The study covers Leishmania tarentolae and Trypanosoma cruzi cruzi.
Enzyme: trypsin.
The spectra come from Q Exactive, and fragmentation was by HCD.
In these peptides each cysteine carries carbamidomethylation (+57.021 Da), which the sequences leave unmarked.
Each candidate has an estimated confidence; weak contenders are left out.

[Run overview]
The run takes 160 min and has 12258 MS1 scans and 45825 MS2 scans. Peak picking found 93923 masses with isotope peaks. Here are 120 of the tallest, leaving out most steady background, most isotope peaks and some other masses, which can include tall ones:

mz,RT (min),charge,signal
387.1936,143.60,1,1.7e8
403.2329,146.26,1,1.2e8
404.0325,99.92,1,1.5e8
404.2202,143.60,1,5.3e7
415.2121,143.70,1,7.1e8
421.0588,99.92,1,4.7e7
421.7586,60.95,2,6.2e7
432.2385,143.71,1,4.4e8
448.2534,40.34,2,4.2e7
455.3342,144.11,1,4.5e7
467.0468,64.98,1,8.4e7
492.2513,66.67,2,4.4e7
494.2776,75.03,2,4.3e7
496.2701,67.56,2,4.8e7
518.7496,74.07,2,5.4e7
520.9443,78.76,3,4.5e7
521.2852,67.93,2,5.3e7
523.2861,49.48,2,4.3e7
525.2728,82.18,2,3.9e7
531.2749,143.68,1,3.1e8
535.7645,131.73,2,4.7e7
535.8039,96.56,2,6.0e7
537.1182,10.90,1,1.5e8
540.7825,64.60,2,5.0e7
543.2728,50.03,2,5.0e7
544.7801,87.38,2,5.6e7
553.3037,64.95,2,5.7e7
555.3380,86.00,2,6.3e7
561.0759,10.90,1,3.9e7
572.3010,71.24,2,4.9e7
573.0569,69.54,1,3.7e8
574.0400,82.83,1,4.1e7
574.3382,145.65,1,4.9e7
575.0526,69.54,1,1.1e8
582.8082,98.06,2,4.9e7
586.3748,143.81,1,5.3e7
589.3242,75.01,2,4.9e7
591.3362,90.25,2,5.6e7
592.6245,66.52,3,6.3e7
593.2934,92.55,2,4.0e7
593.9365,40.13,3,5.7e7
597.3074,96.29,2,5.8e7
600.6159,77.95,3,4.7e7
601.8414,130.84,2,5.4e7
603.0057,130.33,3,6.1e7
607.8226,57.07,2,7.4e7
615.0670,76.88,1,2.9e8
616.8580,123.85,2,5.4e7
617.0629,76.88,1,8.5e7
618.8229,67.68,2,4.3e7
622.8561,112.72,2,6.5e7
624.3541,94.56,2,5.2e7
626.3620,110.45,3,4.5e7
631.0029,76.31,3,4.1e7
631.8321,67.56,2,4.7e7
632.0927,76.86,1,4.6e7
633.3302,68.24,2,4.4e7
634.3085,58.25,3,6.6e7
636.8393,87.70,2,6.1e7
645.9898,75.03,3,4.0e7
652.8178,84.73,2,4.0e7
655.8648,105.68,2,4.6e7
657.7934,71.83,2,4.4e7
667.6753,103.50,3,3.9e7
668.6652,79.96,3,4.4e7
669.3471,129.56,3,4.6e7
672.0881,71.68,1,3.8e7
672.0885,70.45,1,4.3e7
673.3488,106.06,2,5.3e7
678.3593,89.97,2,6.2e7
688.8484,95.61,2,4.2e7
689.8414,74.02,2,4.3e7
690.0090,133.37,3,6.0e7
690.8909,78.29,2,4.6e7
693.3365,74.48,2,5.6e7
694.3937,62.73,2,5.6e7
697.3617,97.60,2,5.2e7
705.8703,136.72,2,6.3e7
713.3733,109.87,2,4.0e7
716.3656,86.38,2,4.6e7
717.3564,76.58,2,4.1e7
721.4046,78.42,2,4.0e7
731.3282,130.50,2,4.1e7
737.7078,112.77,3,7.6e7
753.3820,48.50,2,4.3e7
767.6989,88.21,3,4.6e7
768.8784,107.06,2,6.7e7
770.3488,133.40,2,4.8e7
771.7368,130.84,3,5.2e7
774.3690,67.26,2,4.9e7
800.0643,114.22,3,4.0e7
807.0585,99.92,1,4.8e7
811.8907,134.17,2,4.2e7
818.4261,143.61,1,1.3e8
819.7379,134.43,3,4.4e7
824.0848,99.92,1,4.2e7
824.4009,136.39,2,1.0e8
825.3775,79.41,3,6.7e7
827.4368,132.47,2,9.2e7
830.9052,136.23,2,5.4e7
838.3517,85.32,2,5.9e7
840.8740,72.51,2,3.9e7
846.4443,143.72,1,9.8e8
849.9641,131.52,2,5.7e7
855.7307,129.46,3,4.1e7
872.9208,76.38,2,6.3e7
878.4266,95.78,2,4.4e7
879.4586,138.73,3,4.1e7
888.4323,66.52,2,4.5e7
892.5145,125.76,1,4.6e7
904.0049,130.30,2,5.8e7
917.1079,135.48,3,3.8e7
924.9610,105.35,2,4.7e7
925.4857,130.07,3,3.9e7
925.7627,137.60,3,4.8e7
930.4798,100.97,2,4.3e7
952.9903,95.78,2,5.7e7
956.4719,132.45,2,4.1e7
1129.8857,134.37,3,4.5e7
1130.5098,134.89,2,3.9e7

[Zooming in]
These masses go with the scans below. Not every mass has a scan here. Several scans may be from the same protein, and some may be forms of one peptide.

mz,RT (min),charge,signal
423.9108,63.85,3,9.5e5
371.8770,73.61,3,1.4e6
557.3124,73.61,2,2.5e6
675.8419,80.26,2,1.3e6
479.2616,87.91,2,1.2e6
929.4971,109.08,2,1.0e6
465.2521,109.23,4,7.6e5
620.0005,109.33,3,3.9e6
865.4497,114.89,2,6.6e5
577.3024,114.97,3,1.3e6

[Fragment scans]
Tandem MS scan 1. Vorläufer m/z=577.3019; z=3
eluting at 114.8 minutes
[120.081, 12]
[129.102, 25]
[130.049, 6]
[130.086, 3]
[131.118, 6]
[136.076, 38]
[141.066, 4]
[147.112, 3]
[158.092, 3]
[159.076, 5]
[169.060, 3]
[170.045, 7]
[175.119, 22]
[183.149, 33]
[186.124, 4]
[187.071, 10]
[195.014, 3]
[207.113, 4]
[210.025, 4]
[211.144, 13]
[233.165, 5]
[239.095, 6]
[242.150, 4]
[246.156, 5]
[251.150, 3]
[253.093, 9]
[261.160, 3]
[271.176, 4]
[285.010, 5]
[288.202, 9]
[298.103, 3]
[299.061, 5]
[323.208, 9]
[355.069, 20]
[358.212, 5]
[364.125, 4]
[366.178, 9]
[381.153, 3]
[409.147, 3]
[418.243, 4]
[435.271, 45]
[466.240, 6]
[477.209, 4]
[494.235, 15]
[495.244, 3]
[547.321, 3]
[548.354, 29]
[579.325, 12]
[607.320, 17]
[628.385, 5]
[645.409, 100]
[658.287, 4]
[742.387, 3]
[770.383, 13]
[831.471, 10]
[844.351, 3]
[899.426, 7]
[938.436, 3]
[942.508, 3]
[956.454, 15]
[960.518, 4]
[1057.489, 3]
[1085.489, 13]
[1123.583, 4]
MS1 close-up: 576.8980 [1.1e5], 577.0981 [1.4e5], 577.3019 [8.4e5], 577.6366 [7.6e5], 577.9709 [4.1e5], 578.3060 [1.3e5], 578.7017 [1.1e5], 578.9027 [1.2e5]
Candidate peptides:
#1 LQDHLYEGEPLFLR (confidence 0.99)
Source protein: Phosphotyrosine protein phosphatase I domain-containing protein (LtaPh_0102000, A0A640K8P2)
Peak identities:
imm. F 120.081
imm. Y 136.076
y1-NH3 158.092
EG-CO internal 159.076
EG-H2O internal 169.060
y1 175.119
PL-CO internal 183.149
EG internal 187.071
PL internal 211.144
LF-CO internal 233.165
b2 242.150
HL internal 251.150
DH internal 253.093
LF internal 261.160
y2-NH3 271.176
y2 288.202
y5++ 323.208
PLF internal 358.212
DHL internal 366.178
QDH internal 381.153
y3-NH3 418.243
y3 435.271
a4 466.240
b4-NH3 477.209
b4 494.235
y4 548.354
a5 579.325
b5 607.320
y5-NH3 628.385
y5 645.409
a6 742.387
b6 770.383
y7 831.471
b7 899.426
b8-H2O 938.436
y8-H2O 942.508
b8 956.454
y8 960.518
a9 1057.489
b9 1085.489
y9 1123.583

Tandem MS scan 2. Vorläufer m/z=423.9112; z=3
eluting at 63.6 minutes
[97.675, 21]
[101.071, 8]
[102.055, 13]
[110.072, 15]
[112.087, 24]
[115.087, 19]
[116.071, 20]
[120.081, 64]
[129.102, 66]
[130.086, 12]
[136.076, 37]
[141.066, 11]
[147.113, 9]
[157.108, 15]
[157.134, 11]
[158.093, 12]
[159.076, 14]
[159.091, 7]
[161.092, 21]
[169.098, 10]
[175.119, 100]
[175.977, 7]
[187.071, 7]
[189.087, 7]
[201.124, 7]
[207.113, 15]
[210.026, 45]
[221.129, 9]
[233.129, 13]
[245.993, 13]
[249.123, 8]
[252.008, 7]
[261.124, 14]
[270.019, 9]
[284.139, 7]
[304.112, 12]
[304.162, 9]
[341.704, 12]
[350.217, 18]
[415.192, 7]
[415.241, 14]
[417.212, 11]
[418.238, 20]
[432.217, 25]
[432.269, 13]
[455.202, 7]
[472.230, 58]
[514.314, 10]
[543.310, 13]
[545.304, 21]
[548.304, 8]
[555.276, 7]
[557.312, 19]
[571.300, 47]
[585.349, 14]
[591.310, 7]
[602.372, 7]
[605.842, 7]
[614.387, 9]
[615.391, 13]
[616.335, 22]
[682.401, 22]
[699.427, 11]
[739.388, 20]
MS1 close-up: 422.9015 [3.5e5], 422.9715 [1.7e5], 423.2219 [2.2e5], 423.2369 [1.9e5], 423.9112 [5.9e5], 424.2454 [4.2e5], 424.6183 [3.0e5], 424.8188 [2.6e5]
Candidate peptides:
#1 RWEVPAVTRR (confidence 0.99)
Source protein: Phosphotyrosine protein phosphatase I domain-containing protein (LtaPh_0102000, A0A640K8P2)
Peak identities:
imm. E 102.055
imm. R-NH3 112.087
y1-H2O 157.108
y1-NH3 158.093
imm. W 159.091
y1 175.119
y6-NH3++ 341.704
y6++ 350.217
y3-NH3 415.241
precursor-NH3+++ 418.238
y3 432.269
b3-NH3 455.202
b3 472.230
y4-NH3 514.314
b9++ 548.304
y9++ 557.312
b4 571.300
y5-NH3 585.349
y5 602.372
y6-NH3 682.401
y6 699.427
b6 739.388

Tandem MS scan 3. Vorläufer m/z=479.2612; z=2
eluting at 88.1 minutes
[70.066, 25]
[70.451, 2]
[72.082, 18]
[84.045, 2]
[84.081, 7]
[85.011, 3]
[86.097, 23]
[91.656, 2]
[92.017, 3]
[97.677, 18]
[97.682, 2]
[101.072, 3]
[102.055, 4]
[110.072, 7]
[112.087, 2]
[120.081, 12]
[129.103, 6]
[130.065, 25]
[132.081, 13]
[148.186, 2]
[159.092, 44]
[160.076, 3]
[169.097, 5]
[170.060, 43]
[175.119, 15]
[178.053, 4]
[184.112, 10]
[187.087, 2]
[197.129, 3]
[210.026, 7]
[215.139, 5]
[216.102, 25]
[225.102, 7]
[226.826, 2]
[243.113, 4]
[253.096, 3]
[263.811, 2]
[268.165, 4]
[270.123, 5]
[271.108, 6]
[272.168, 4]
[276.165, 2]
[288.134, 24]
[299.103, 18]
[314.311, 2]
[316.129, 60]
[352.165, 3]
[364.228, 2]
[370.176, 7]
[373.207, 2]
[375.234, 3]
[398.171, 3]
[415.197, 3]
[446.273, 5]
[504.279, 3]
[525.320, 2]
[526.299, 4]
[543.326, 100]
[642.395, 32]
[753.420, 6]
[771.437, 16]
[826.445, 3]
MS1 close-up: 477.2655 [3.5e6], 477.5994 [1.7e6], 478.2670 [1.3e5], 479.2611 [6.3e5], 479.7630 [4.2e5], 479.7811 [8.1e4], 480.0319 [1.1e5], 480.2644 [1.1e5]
Candidate peptides:
#1 WEVPAVTR (confidence 0.99)
Source protein: Phosphotyrosine protein phosphatase I domain-containing protein (LtaPh_0102000, A0A640K8P2)
Peak identities:
imm. P 70.066
imm. V 72.082
imm. E-H2O 84.045
imm. E 102.055
imm. R-NH3 112.087
imm. W 159.092
PA internal 169.097
y1 175.119
VP internal 197.129
VPA internal 268.165
y5++ 272.168
y2 276.165
a2 288.134
b2 316.129
y3 375.234
b3 415.197
y4 446.273
y5-H2O 525.320
y5-NH3 526.299
y5 543.326
y6 642.395
y7-H2O 753.420
y7 771.437

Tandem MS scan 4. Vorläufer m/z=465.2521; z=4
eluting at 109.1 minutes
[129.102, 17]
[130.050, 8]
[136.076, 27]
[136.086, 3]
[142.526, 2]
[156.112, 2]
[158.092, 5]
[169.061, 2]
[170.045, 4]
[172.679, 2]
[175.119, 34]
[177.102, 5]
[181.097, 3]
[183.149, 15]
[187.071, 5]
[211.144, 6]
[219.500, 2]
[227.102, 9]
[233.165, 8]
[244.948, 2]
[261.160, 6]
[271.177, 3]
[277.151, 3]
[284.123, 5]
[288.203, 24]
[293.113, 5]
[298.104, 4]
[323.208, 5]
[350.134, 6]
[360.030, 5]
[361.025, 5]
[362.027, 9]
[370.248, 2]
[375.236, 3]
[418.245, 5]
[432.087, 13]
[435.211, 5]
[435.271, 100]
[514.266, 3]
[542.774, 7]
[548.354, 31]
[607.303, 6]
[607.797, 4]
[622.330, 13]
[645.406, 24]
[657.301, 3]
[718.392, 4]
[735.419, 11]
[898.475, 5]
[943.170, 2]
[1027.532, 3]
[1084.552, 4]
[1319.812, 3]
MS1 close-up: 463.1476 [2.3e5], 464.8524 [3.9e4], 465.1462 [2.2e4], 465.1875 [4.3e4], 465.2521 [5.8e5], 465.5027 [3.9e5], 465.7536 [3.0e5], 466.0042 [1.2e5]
Relative to scan 1, the neutral mass is about 128.10 Da heavier. Recurring here: that scan's y1, y2, y3, y4, y5 and y5++. Moved by the same mass: that scan's b2 to 370.248 (b3 here), b4 to 622.330 (b5 here), b5 to 735.419 (b6 here), b6 to 898.475 (b7 here), b7 to 1027.532 (b8 here).
Candidate peptides:
#1 KLQDHLYEGEPLFLR (confidence 0.99)
Source protein: Phosphotyrosine protein phosphatase I domain-containing protein (LtaPh_0102000, A0A640K8P2)
Peak identities:
imm. Y 136.076
y1-NH3 158.092
EG-H2O internal 169.061
y1 175.119
PL-CO internal 183.149
EG internal 187.071
PL internal 211.144
EP internal 227.102
LF-CO internal 233.165
LF internal 261.160
y2-NH3 271.177
GEP internal 284.123
y2 288.203
YE internal 293.113
y5++ 323.208
YEG internal 350.134
b3 370.248
y3-NH3 418.245
y3 435.271
b8++ 514.266
b9++ 542.774
y4 548.354
b10++ 607.303
b5 622.330
y5 645.406
b6-NH3 718.392
b6 735.419
b7 898.475
b8 1027.532
b9 1084.552

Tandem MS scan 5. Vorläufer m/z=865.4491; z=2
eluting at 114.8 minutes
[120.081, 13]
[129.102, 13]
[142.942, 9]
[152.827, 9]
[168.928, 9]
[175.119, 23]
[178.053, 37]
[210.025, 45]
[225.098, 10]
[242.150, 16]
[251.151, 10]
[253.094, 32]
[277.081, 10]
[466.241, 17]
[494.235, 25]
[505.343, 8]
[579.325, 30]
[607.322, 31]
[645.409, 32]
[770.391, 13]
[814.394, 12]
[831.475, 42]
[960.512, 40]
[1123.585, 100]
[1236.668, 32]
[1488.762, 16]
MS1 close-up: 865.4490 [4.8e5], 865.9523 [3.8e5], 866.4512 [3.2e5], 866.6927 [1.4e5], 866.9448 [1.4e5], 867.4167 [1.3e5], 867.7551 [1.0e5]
The same neutral mass as scan 1, in a different charge state and at about the same time. Shared peaks include that scan's b4, b5, b6, y1, y5, y7, y8 and y9.
Candidate peptides:
#1 LQDHLYEGEPLFLR (confidence 0.99)
Source protein: Phosphotyrosine protein phosphatase I domain-containing protein (LtaPh_0102000, A0A640K8P2)
Peak identities:
imm. F 120.081
y1 175.119
DH-CO internal 225.098
b2 242.150
HL internal 251.151
DH internal 253.094
a4 466.241
b4 494.235
a5 579.325
b5 607.322
y5 645.409
b6 770.391
y7 831.475
y8 960.512
y9 1123.585
y10 1236.668
y12 1488.762

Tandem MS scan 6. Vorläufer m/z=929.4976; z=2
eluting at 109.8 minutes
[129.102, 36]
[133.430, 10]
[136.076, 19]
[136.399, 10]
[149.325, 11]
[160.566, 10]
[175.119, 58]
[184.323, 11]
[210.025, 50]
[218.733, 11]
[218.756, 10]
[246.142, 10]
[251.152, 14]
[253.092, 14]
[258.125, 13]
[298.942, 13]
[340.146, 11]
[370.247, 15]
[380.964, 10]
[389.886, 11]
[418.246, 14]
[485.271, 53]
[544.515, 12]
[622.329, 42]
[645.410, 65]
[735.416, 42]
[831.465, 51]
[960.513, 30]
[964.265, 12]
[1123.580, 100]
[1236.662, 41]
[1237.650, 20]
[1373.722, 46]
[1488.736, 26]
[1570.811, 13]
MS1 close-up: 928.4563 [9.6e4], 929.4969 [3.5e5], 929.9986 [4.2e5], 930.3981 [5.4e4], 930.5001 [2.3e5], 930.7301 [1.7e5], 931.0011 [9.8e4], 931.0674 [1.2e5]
Same neutral mass as scan 4, at another charge. Recurring here: scan 4's b3, b5, b6, y1 and y5.
Candidate peptides:
#1 KLQDHLYEGEPLFLR (confidence 0.99)
Source protein: Phosphotyrosine protein phosphatase I domain-containing protein (LtaPh_0102000, A0A640K8P2)
Peak identities:
imm. Y 136.076
y1 175.119
HL internal 251.152
DH internal 253.092
b3 370.247
y3-NH3 418.246
b4 485.271
b5 622.329
y5 645.410
b6 735.416
y7 831.465
y8 960.513
y9 1123.580
y10 1236.662
y11 1373.722
y12 1488.736
b13 1570.811

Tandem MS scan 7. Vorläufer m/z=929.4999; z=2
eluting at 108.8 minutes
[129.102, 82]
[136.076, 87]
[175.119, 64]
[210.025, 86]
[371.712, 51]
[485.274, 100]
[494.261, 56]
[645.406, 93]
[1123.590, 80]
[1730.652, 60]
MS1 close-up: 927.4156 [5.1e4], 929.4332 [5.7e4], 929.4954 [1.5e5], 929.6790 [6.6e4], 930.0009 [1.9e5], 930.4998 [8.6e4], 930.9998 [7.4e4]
Same precursor as scan 6. Shared peaks include scan 6's b4, y1, y5 and y9.
Candidate peptides:
#1 KLQDHLYEGEPLFLR (confidence 0.90)
Source protein: Phosphotyrosine protein phosphatase I domain-containing protein (LtaPh_0102000, A0A640K8P2)
Peak identities:
imm. Y 136.076
y1 175.119
b4 485.274
y5 645.406
y9 1123.590

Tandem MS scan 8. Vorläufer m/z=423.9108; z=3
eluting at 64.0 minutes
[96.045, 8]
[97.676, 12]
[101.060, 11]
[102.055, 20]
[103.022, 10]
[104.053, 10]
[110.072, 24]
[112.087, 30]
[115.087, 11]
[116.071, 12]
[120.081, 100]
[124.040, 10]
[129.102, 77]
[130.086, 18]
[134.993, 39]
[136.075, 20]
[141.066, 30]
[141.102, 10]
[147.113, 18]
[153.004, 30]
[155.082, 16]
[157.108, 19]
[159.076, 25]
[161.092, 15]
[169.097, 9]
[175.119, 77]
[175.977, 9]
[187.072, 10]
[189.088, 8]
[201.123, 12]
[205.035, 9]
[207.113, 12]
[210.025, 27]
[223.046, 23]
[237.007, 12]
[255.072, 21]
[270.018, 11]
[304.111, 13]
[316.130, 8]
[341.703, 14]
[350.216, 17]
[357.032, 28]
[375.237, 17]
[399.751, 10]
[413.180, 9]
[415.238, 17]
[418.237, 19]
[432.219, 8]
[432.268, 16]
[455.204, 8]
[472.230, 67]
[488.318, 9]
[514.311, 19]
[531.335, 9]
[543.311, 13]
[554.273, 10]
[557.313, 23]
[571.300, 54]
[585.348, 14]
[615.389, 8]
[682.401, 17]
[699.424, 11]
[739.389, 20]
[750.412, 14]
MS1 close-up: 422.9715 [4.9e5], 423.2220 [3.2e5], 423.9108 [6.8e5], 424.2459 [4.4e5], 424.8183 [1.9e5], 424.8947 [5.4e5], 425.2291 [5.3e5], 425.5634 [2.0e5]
Same precursor as scan 2 and at about the same time. The peaks in common include scan 2's b3, b4, b6, y1, y3, y6, y6++ and y9++.
Candidate peptides:
#1 RWEVPAVTRR (confidence 0.99)
Source protein: Phosphotyrosine protein phosphatase I domain-containing protein (LtaPh_0102000, A0A640K8P2)
Peak identities:
imm. E 102.055
imm. R-NH3 112.087
y1-H2O 157.108
y1 175.119
y6-NH3++ 341.703
y6++ 350.216
y7++ 399.751
y3-NH3 415.238
precursor-NH3+++ 418.237
y3 432.268
b3-NH3 455.204
b3 472.230
y4-NH3 514.311
y4 531.335
b4-NH3 554.273
y9++ 557.313
b4 571.300
y5-NH3 585.348
y6-NH3 682.401
y6 699.424
b6 739.389

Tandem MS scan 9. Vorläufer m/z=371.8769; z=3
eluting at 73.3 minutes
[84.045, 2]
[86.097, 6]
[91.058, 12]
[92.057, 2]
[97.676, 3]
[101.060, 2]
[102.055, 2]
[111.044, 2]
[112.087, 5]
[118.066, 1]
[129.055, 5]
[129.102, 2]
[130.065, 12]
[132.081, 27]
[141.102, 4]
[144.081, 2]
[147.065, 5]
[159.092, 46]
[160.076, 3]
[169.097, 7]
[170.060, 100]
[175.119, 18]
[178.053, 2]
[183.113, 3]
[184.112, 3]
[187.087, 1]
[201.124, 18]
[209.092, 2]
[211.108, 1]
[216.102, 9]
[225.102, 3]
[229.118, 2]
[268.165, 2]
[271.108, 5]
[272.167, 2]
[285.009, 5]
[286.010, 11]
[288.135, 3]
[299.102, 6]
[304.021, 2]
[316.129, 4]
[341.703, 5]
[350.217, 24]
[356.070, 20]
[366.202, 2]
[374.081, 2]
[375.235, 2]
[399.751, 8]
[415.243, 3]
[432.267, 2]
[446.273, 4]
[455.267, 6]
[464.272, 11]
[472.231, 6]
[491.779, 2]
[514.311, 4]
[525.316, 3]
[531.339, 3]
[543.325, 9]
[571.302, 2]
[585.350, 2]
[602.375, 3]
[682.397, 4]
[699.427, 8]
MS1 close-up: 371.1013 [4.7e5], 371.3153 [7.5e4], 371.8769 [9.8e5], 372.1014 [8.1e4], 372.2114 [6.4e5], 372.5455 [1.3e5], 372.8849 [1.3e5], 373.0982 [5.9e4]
Compared with scan 3, this peptide measures about 156.10 Da heavier. The peaks in common include that scan's b2 and y1. Moved by the same mass, divided by the ion's charge: scan 3's y2 to 432.267 (y3 here), y3 to 531.339 (y4 here), y4 to 602.375 (y5 here), y5 to 699.427 (y6 here), y5++ to 350.217 (y6++ here).
Candidate peptides:
#1 WEVPAVTRR (confidence 0.99)
Source protein: Phosphotyrosine protein phosphatase I domain-containing protein (LtaPh_0102000, A0A640K8P2)
Peak identities:
imm. E-H2O 84.045
imm. E 102.055
imm. R-NH3 112.087
imm. W 159.092
y1 175.119
VPA internal 268.165
a2 288.135
b2 316.129
y6-NH3++ 341.703
y6++ 350.217
precursor-NH3+++ 366.202
y7++ 399.751
y3-NH3 415.243
y3 432.267
y8-H2O++ 455.267
y8++ 464.272
y4-NH3 514.311
PAVTR internal 525.316
y4 531.339
y5-NH3 585.350
y5 602.375
y6-NH3 682.397
y6 699.427

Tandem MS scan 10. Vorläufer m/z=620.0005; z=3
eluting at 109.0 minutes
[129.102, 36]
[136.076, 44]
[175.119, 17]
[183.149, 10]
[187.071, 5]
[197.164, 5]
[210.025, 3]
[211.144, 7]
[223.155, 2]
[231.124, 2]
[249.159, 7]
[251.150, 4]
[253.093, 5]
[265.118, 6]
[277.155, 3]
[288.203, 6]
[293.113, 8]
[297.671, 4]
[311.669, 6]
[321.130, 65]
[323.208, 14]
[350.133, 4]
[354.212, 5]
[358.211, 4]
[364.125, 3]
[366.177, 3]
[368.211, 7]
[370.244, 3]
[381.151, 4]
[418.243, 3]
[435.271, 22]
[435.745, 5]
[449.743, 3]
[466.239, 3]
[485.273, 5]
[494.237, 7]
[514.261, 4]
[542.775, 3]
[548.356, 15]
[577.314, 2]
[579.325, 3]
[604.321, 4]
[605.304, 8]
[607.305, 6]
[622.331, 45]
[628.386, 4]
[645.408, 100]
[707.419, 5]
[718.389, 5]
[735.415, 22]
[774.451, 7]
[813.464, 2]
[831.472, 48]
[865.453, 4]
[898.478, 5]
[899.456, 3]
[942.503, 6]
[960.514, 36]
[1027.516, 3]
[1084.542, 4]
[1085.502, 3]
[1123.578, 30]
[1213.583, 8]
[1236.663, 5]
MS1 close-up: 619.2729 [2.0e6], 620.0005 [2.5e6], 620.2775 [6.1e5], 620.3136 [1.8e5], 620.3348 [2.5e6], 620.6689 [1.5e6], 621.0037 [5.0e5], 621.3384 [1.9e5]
The same neutral mass as scan 4, at another charge and at about the same time. Shared peaks include that scan's b9, b9++, y1, y2, y3, y4, y5 and y5++.
Candidate peptides:
#1 KLQDHLYEGEPLFLR (confidence 0.99)
Source protein: Phosphotyrosine protein phosphatase I domain-containing protein (LtaPh_0102000, A0A640K8P2)
Peak identities:
imm. Y 136.076
y1 175.119
PL-CO internal 183.149
EG internal 187.071
PL internal 211.144
HL-CO internal 223.155
LY-CO internal 249.159
HL internal 251.150
DH internal 253.093
YE-CO internal 265.118
LY internal 277.155
y2 288.203
YE internal 293.113
b5++ 311.669
y5++ 323.208
YEG internal 350.133
PLF internal 358.211
DHL internal 366.177
b6++ 368.211
b3 370.244
QDH internal 381.151
y3-NH3 418.243
y3 435.271
b7++ 449.743
b4 485.273
LQDH internal 494.237
b8++ 514.261
b9++ 542.775
y4 548.356
b5-H2O 604.321
b5-NH3 605.304
b5 622.331
y5-NH3 628.386
y5 645.408
a6 707.419
b6-NH3 718.389
b6 735.415
y6 774.451
y7-H2O 813.464
y7 831.472
y14++ 865.453
b7 898.478
y8-H2O 942.503
y8 960.514
b8 1027.516
b9 1084.542
y9 1123.578
b10 1213.583
y10 1236.663

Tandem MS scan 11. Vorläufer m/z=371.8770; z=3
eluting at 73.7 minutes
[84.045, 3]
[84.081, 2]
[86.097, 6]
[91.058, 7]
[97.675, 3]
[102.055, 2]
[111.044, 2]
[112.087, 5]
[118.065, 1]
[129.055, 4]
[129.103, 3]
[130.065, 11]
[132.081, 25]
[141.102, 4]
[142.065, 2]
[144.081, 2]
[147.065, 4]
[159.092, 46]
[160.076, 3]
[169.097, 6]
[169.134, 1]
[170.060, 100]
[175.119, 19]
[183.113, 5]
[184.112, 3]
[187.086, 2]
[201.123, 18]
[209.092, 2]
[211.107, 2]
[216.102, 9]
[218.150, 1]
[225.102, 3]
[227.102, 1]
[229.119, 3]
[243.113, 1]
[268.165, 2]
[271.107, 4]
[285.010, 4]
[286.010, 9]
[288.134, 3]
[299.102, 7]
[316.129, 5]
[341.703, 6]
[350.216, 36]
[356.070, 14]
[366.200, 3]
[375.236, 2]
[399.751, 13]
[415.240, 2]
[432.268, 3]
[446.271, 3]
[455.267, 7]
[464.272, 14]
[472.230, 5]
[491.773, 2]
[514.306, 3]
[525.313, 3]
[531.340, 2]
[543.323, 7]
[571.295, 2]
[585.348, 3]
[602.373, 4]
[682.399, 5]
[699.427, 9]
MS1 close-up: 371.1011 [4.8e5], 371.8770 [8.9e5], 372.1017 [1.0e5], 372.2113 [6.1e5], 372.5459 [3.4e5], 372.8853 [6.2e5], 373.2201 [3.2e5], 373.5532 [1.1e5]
Same precursor as scan 9 and at about the same time. Recurring here: scan 9's y1, y3, y4, y5, y6, y6++, y7++ and y8++.
Candidate peptides:
#1 WEVPAVTRR (confidence 0.99)
Source protein: Phosphotyrosine protein phosphatase I domain-containing protein (LtaPh_0102000, A0A640K8P2)
Peak identities:
imm. E-H2O 84.045
imm. E 102.055
imm. R-NH3 112.087
imm. W 159.092
y1 175.119
VPA internal 268.165
a2 288.134
b2 316.129
y6-NH3++ 341.703
y6++ 350.216
precursor-NH3+++ 366.200
y7++ 399.751
y3-NH3 415.240
y3 432.268
y8-H2O++ 455.267
y8++ 464.272
y4-NH3 514.306
PAVTR internal 525.313
y4 531.340
y5-NH3 585.348
y5 602.373
y6-NH3 682.399
y6 699.427

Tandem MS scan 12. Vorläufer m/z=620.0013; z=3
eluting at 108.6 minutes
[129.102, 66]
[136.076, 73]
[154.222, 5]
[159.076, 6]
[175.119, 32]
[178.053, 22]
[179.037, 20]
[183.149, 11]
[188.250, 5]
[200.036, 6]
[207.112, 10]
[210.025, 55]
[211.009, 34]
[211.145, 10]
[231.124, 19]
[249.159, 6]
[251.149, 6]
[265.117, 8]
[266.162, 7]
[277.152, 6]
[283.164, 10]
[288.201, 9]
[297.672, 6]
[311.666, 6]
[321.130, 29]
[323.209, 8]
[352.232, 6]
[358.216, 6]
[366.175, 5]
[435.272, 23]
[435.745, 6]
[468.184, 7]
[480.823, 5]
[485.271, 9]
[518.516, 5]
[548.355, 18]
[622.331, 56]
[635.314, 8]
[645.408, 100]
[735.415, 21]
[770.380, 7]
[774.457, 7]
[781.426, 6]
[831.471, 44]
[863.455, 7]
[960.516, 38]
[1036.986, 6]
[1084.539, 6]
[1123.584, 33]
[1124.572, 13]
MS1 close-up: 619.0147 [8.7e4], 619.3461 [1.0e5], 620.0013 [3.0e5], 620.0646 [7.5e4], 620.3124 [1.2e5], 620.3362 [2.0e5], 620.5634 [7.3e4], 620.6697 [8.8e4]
Same neutral mass as scan 6, at another charge. Recurring here: that scan's b4, b5, b6, y1, y5, y7, y8 and y9.
Candidate peptides:
#1 KLQDHLYEGEPLFLR (confidence 0.99)
Source protein: Phosphotyrosine protein phosphatase I domain-containing protein (LtaPh_0102000, A0A640K8P2)
Peak identities:
imm. Y 136.076
y1 175.119
PL-CO internal 183.149
PL internal 211.145
LY-CO internal 249.159
HL internal 251.149
LY internal 277.152
y2 288.201
b5++ 311.666
y5++ 323.209
b3-H2O 352.232
DHL internal 366.175
y3 435.272
b4 485.271
y4 548.355
b5 622.331
y5 645.408
b6 735.415
y6 774.457
y7 831.471
y8 960.516
b9 1084.539
y9 1123.584

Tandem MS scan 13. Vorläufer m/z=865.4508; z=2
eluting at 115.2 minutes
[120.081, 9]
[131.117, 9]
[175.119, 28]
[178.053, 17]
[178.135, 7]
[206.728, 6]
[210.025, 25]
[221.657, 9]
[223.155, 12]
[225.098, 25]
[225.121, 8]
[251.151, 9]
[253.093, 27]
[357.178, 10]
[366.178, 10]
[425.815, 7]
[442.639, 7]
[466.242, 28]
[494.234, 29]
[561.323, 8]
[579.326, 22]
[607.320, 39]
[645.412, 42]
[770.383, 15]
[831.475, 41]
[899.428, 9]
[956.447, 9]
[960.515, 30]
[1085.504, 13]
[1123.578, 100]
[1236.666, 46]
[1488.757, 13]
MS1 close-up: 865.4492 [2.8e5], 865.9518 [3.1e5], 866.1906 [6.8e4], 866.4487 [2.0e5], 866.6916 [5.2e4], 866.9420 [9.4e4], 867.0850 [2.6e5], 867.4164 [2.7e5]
Same neutral mass as scan 1, in a different charge state and at about the same time. Shared peaks include scan 1's b7, b8, b9, y1, y5, y7, y8 and y9.
Candidate peptides:
#1 LQDHLYEGEPLFLR (confidence 0.99)
Source protein: Phosphotyrosine protein phosphatase I domain-containing protein (LtaPh_0102000, A0A640K8P2)
Peak identities:
imm. F 120.081
y1 175.119
HL-CO internal 223.155
DH-CO internal 225.098
b2-NH3 225.121
HL internal 251.151
DH internal 253.093
b3 357.178
DHL internal 366.178
a4 466.242
b4 494.234
a5 579.326
b5 607.320
y5 645.412
b6 770.383
y7 831.475
b7 899.428
b8 956.447
y8 960.515
b9 1085.504
y9 1123.578
y10 1236.666
y12 1488.757

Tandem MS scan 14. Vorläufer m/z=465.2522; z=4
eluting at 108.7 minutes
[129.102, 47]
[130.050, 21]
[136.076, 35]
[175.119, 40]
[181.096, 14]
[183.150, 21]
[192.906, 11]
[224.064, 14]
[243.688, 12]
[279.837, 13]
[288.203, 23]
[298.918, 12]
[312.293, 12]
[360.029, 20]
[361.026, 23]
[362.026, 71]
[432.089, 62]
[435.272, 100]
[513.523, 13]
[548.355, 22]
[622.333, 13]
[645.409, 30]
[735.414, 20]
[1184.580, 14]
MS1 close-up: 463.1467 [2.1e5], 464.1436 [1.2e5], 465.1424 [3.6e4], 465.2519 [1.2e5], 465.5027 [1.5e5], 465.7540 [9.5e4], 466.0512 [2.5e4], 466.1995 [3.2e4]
The same neutral mass as scan 10, in a different charge state and at about the same time. Shared peaks include that scan's b5, b6, y1, y2, y3, y4 and y5.
Candidate peptides:
#1 KLQDHLYEGEPLFLR (confidence 0.99)
Source protein: Phosphotyrosine protein phosphatase I domain-containing protein (LtaPh_0102000, A0A640K8P2)
Peak identities:
imm. Y 136.076
y1 175.119
y2 288.203
y3 435.272
y4 548.355
b5 622.333
y5 645.409
b6 735.414

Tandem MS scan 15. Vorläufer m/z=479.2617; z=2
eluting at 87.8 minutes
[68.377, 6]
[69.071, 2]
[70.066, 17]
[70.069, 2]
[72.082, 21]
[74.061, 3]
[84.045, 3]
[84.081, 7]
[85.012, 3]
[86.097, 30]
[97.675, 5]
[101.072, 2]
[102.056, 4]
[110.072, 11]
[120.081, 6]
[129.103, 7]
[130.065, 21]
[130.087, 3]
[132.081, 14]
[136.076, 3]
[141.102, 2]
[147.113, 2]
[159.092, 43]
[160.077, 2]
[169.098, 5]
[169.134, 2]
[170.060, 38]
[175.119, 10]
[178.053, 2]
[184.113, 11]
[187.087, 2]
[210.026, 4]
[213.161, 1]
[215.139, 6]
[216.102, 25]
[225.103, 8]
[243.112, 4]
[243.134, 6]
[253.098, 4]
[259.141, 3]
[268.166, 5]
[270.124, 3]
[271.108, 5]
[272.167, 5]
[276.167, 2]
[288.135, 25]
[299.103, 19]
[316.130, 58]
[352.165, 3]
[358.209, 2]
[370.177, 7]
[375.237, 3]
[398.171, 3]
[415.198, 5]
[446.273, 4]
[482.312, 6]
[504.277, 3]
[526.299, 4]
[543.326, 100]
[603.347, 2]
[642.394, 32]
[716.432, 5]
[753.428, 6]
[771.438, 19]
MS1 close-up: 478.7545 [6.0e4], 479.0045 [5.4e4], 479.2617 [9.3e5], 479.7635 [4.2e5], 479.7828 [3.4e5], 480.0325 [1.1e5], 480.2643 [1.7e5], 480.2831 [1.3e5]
The same precursor as scan 3 and at about the same time. Shared peaks include that scan's y1, y2, y3, y4, y5, y5++, y6 and y7.
Candidate peptides:
#1 WEVPAVTR (confidence 0.99)
Source protein: Phosphotyrosine protein phosphatase I domain-containing protein (LtaPh_0102000, A0A640K8P2)
Peak identities:
imm. P 70.066
imm. V 72.082
imm. T 74.061
imm. E-H2O 84.045
imm. E 102.056
PA-CO internal 141.102
imm. W 159.092
PA internal 169.098
y1 175.119
y2-NH3 259.141
VPA internal 268.166
y5++ 272.167
y2 276.167
a2 288.135
b2 316.130
y3-NH3 358.209
y3 375.237
b3 415.198
y4 446.273
y5-NH3 526.299
y5 543.326
y6 642.394
y7-H2O 753.428
y7 771.438

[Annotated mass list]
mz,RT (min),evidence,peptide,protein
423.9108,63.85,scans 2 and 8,RWEVPAVTRR,Phosphotyrosine protein phosphatase I domain-containing protein (A0A640K8P2)
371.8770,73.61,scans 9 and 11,WEVPAVTRR,Phosphotyrosine protein phosphatase I domain-containing protein (A0A640K8P2)
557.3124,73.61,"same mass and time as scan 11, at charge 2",WEVPAVTRR,Phosphotyrosine protein phosphatase I domain-containing protein (A0A640K8P2)
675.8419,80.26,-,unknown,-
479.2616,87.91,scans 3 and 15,WEVPAVTR,Phosphotyrosine protein phosphatase I domain-containing protein (A0A640K8P2)
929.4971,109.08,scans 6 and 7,KLQDHLYEGEPLFLR,Phosphotyrosine protein phosphatase I domain-containing protein (A0A640K8P2)
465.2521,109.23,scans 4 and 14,KLQDHLYEGEPLFLR,Phosphotyrosine protein phosphatase I domain-containing protein (A0A640K8P2)
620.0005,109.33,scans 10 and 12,KLQDHLYEGEPLFLR,Phosphotyrosine protein phosphatase I domain-containing protein (A0A640K8P2)
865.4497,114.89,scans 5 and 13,LQDHLYEGEPLFLR,Phosphotyrosine protein phosphatase I domain-containing protein (A0A640K8P2)
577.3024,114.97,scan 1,LQDHLYEGEPLFLR,Phosphotyrosine protein phosphatase I domain-containing protein (A0A640K8P2)

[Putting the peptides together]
- Scans 1, 2, 3, 4, 5, 6, 7, 8, 9, 10, 11, 12, 13, 14 and 15: 5 peptides of Phosphotyrosine protein phosphatase I domain-containing protein (LtaPh_0102000, A0A640K8P2). These scans cover residues 245-259 and 274-283 of its 339 residues.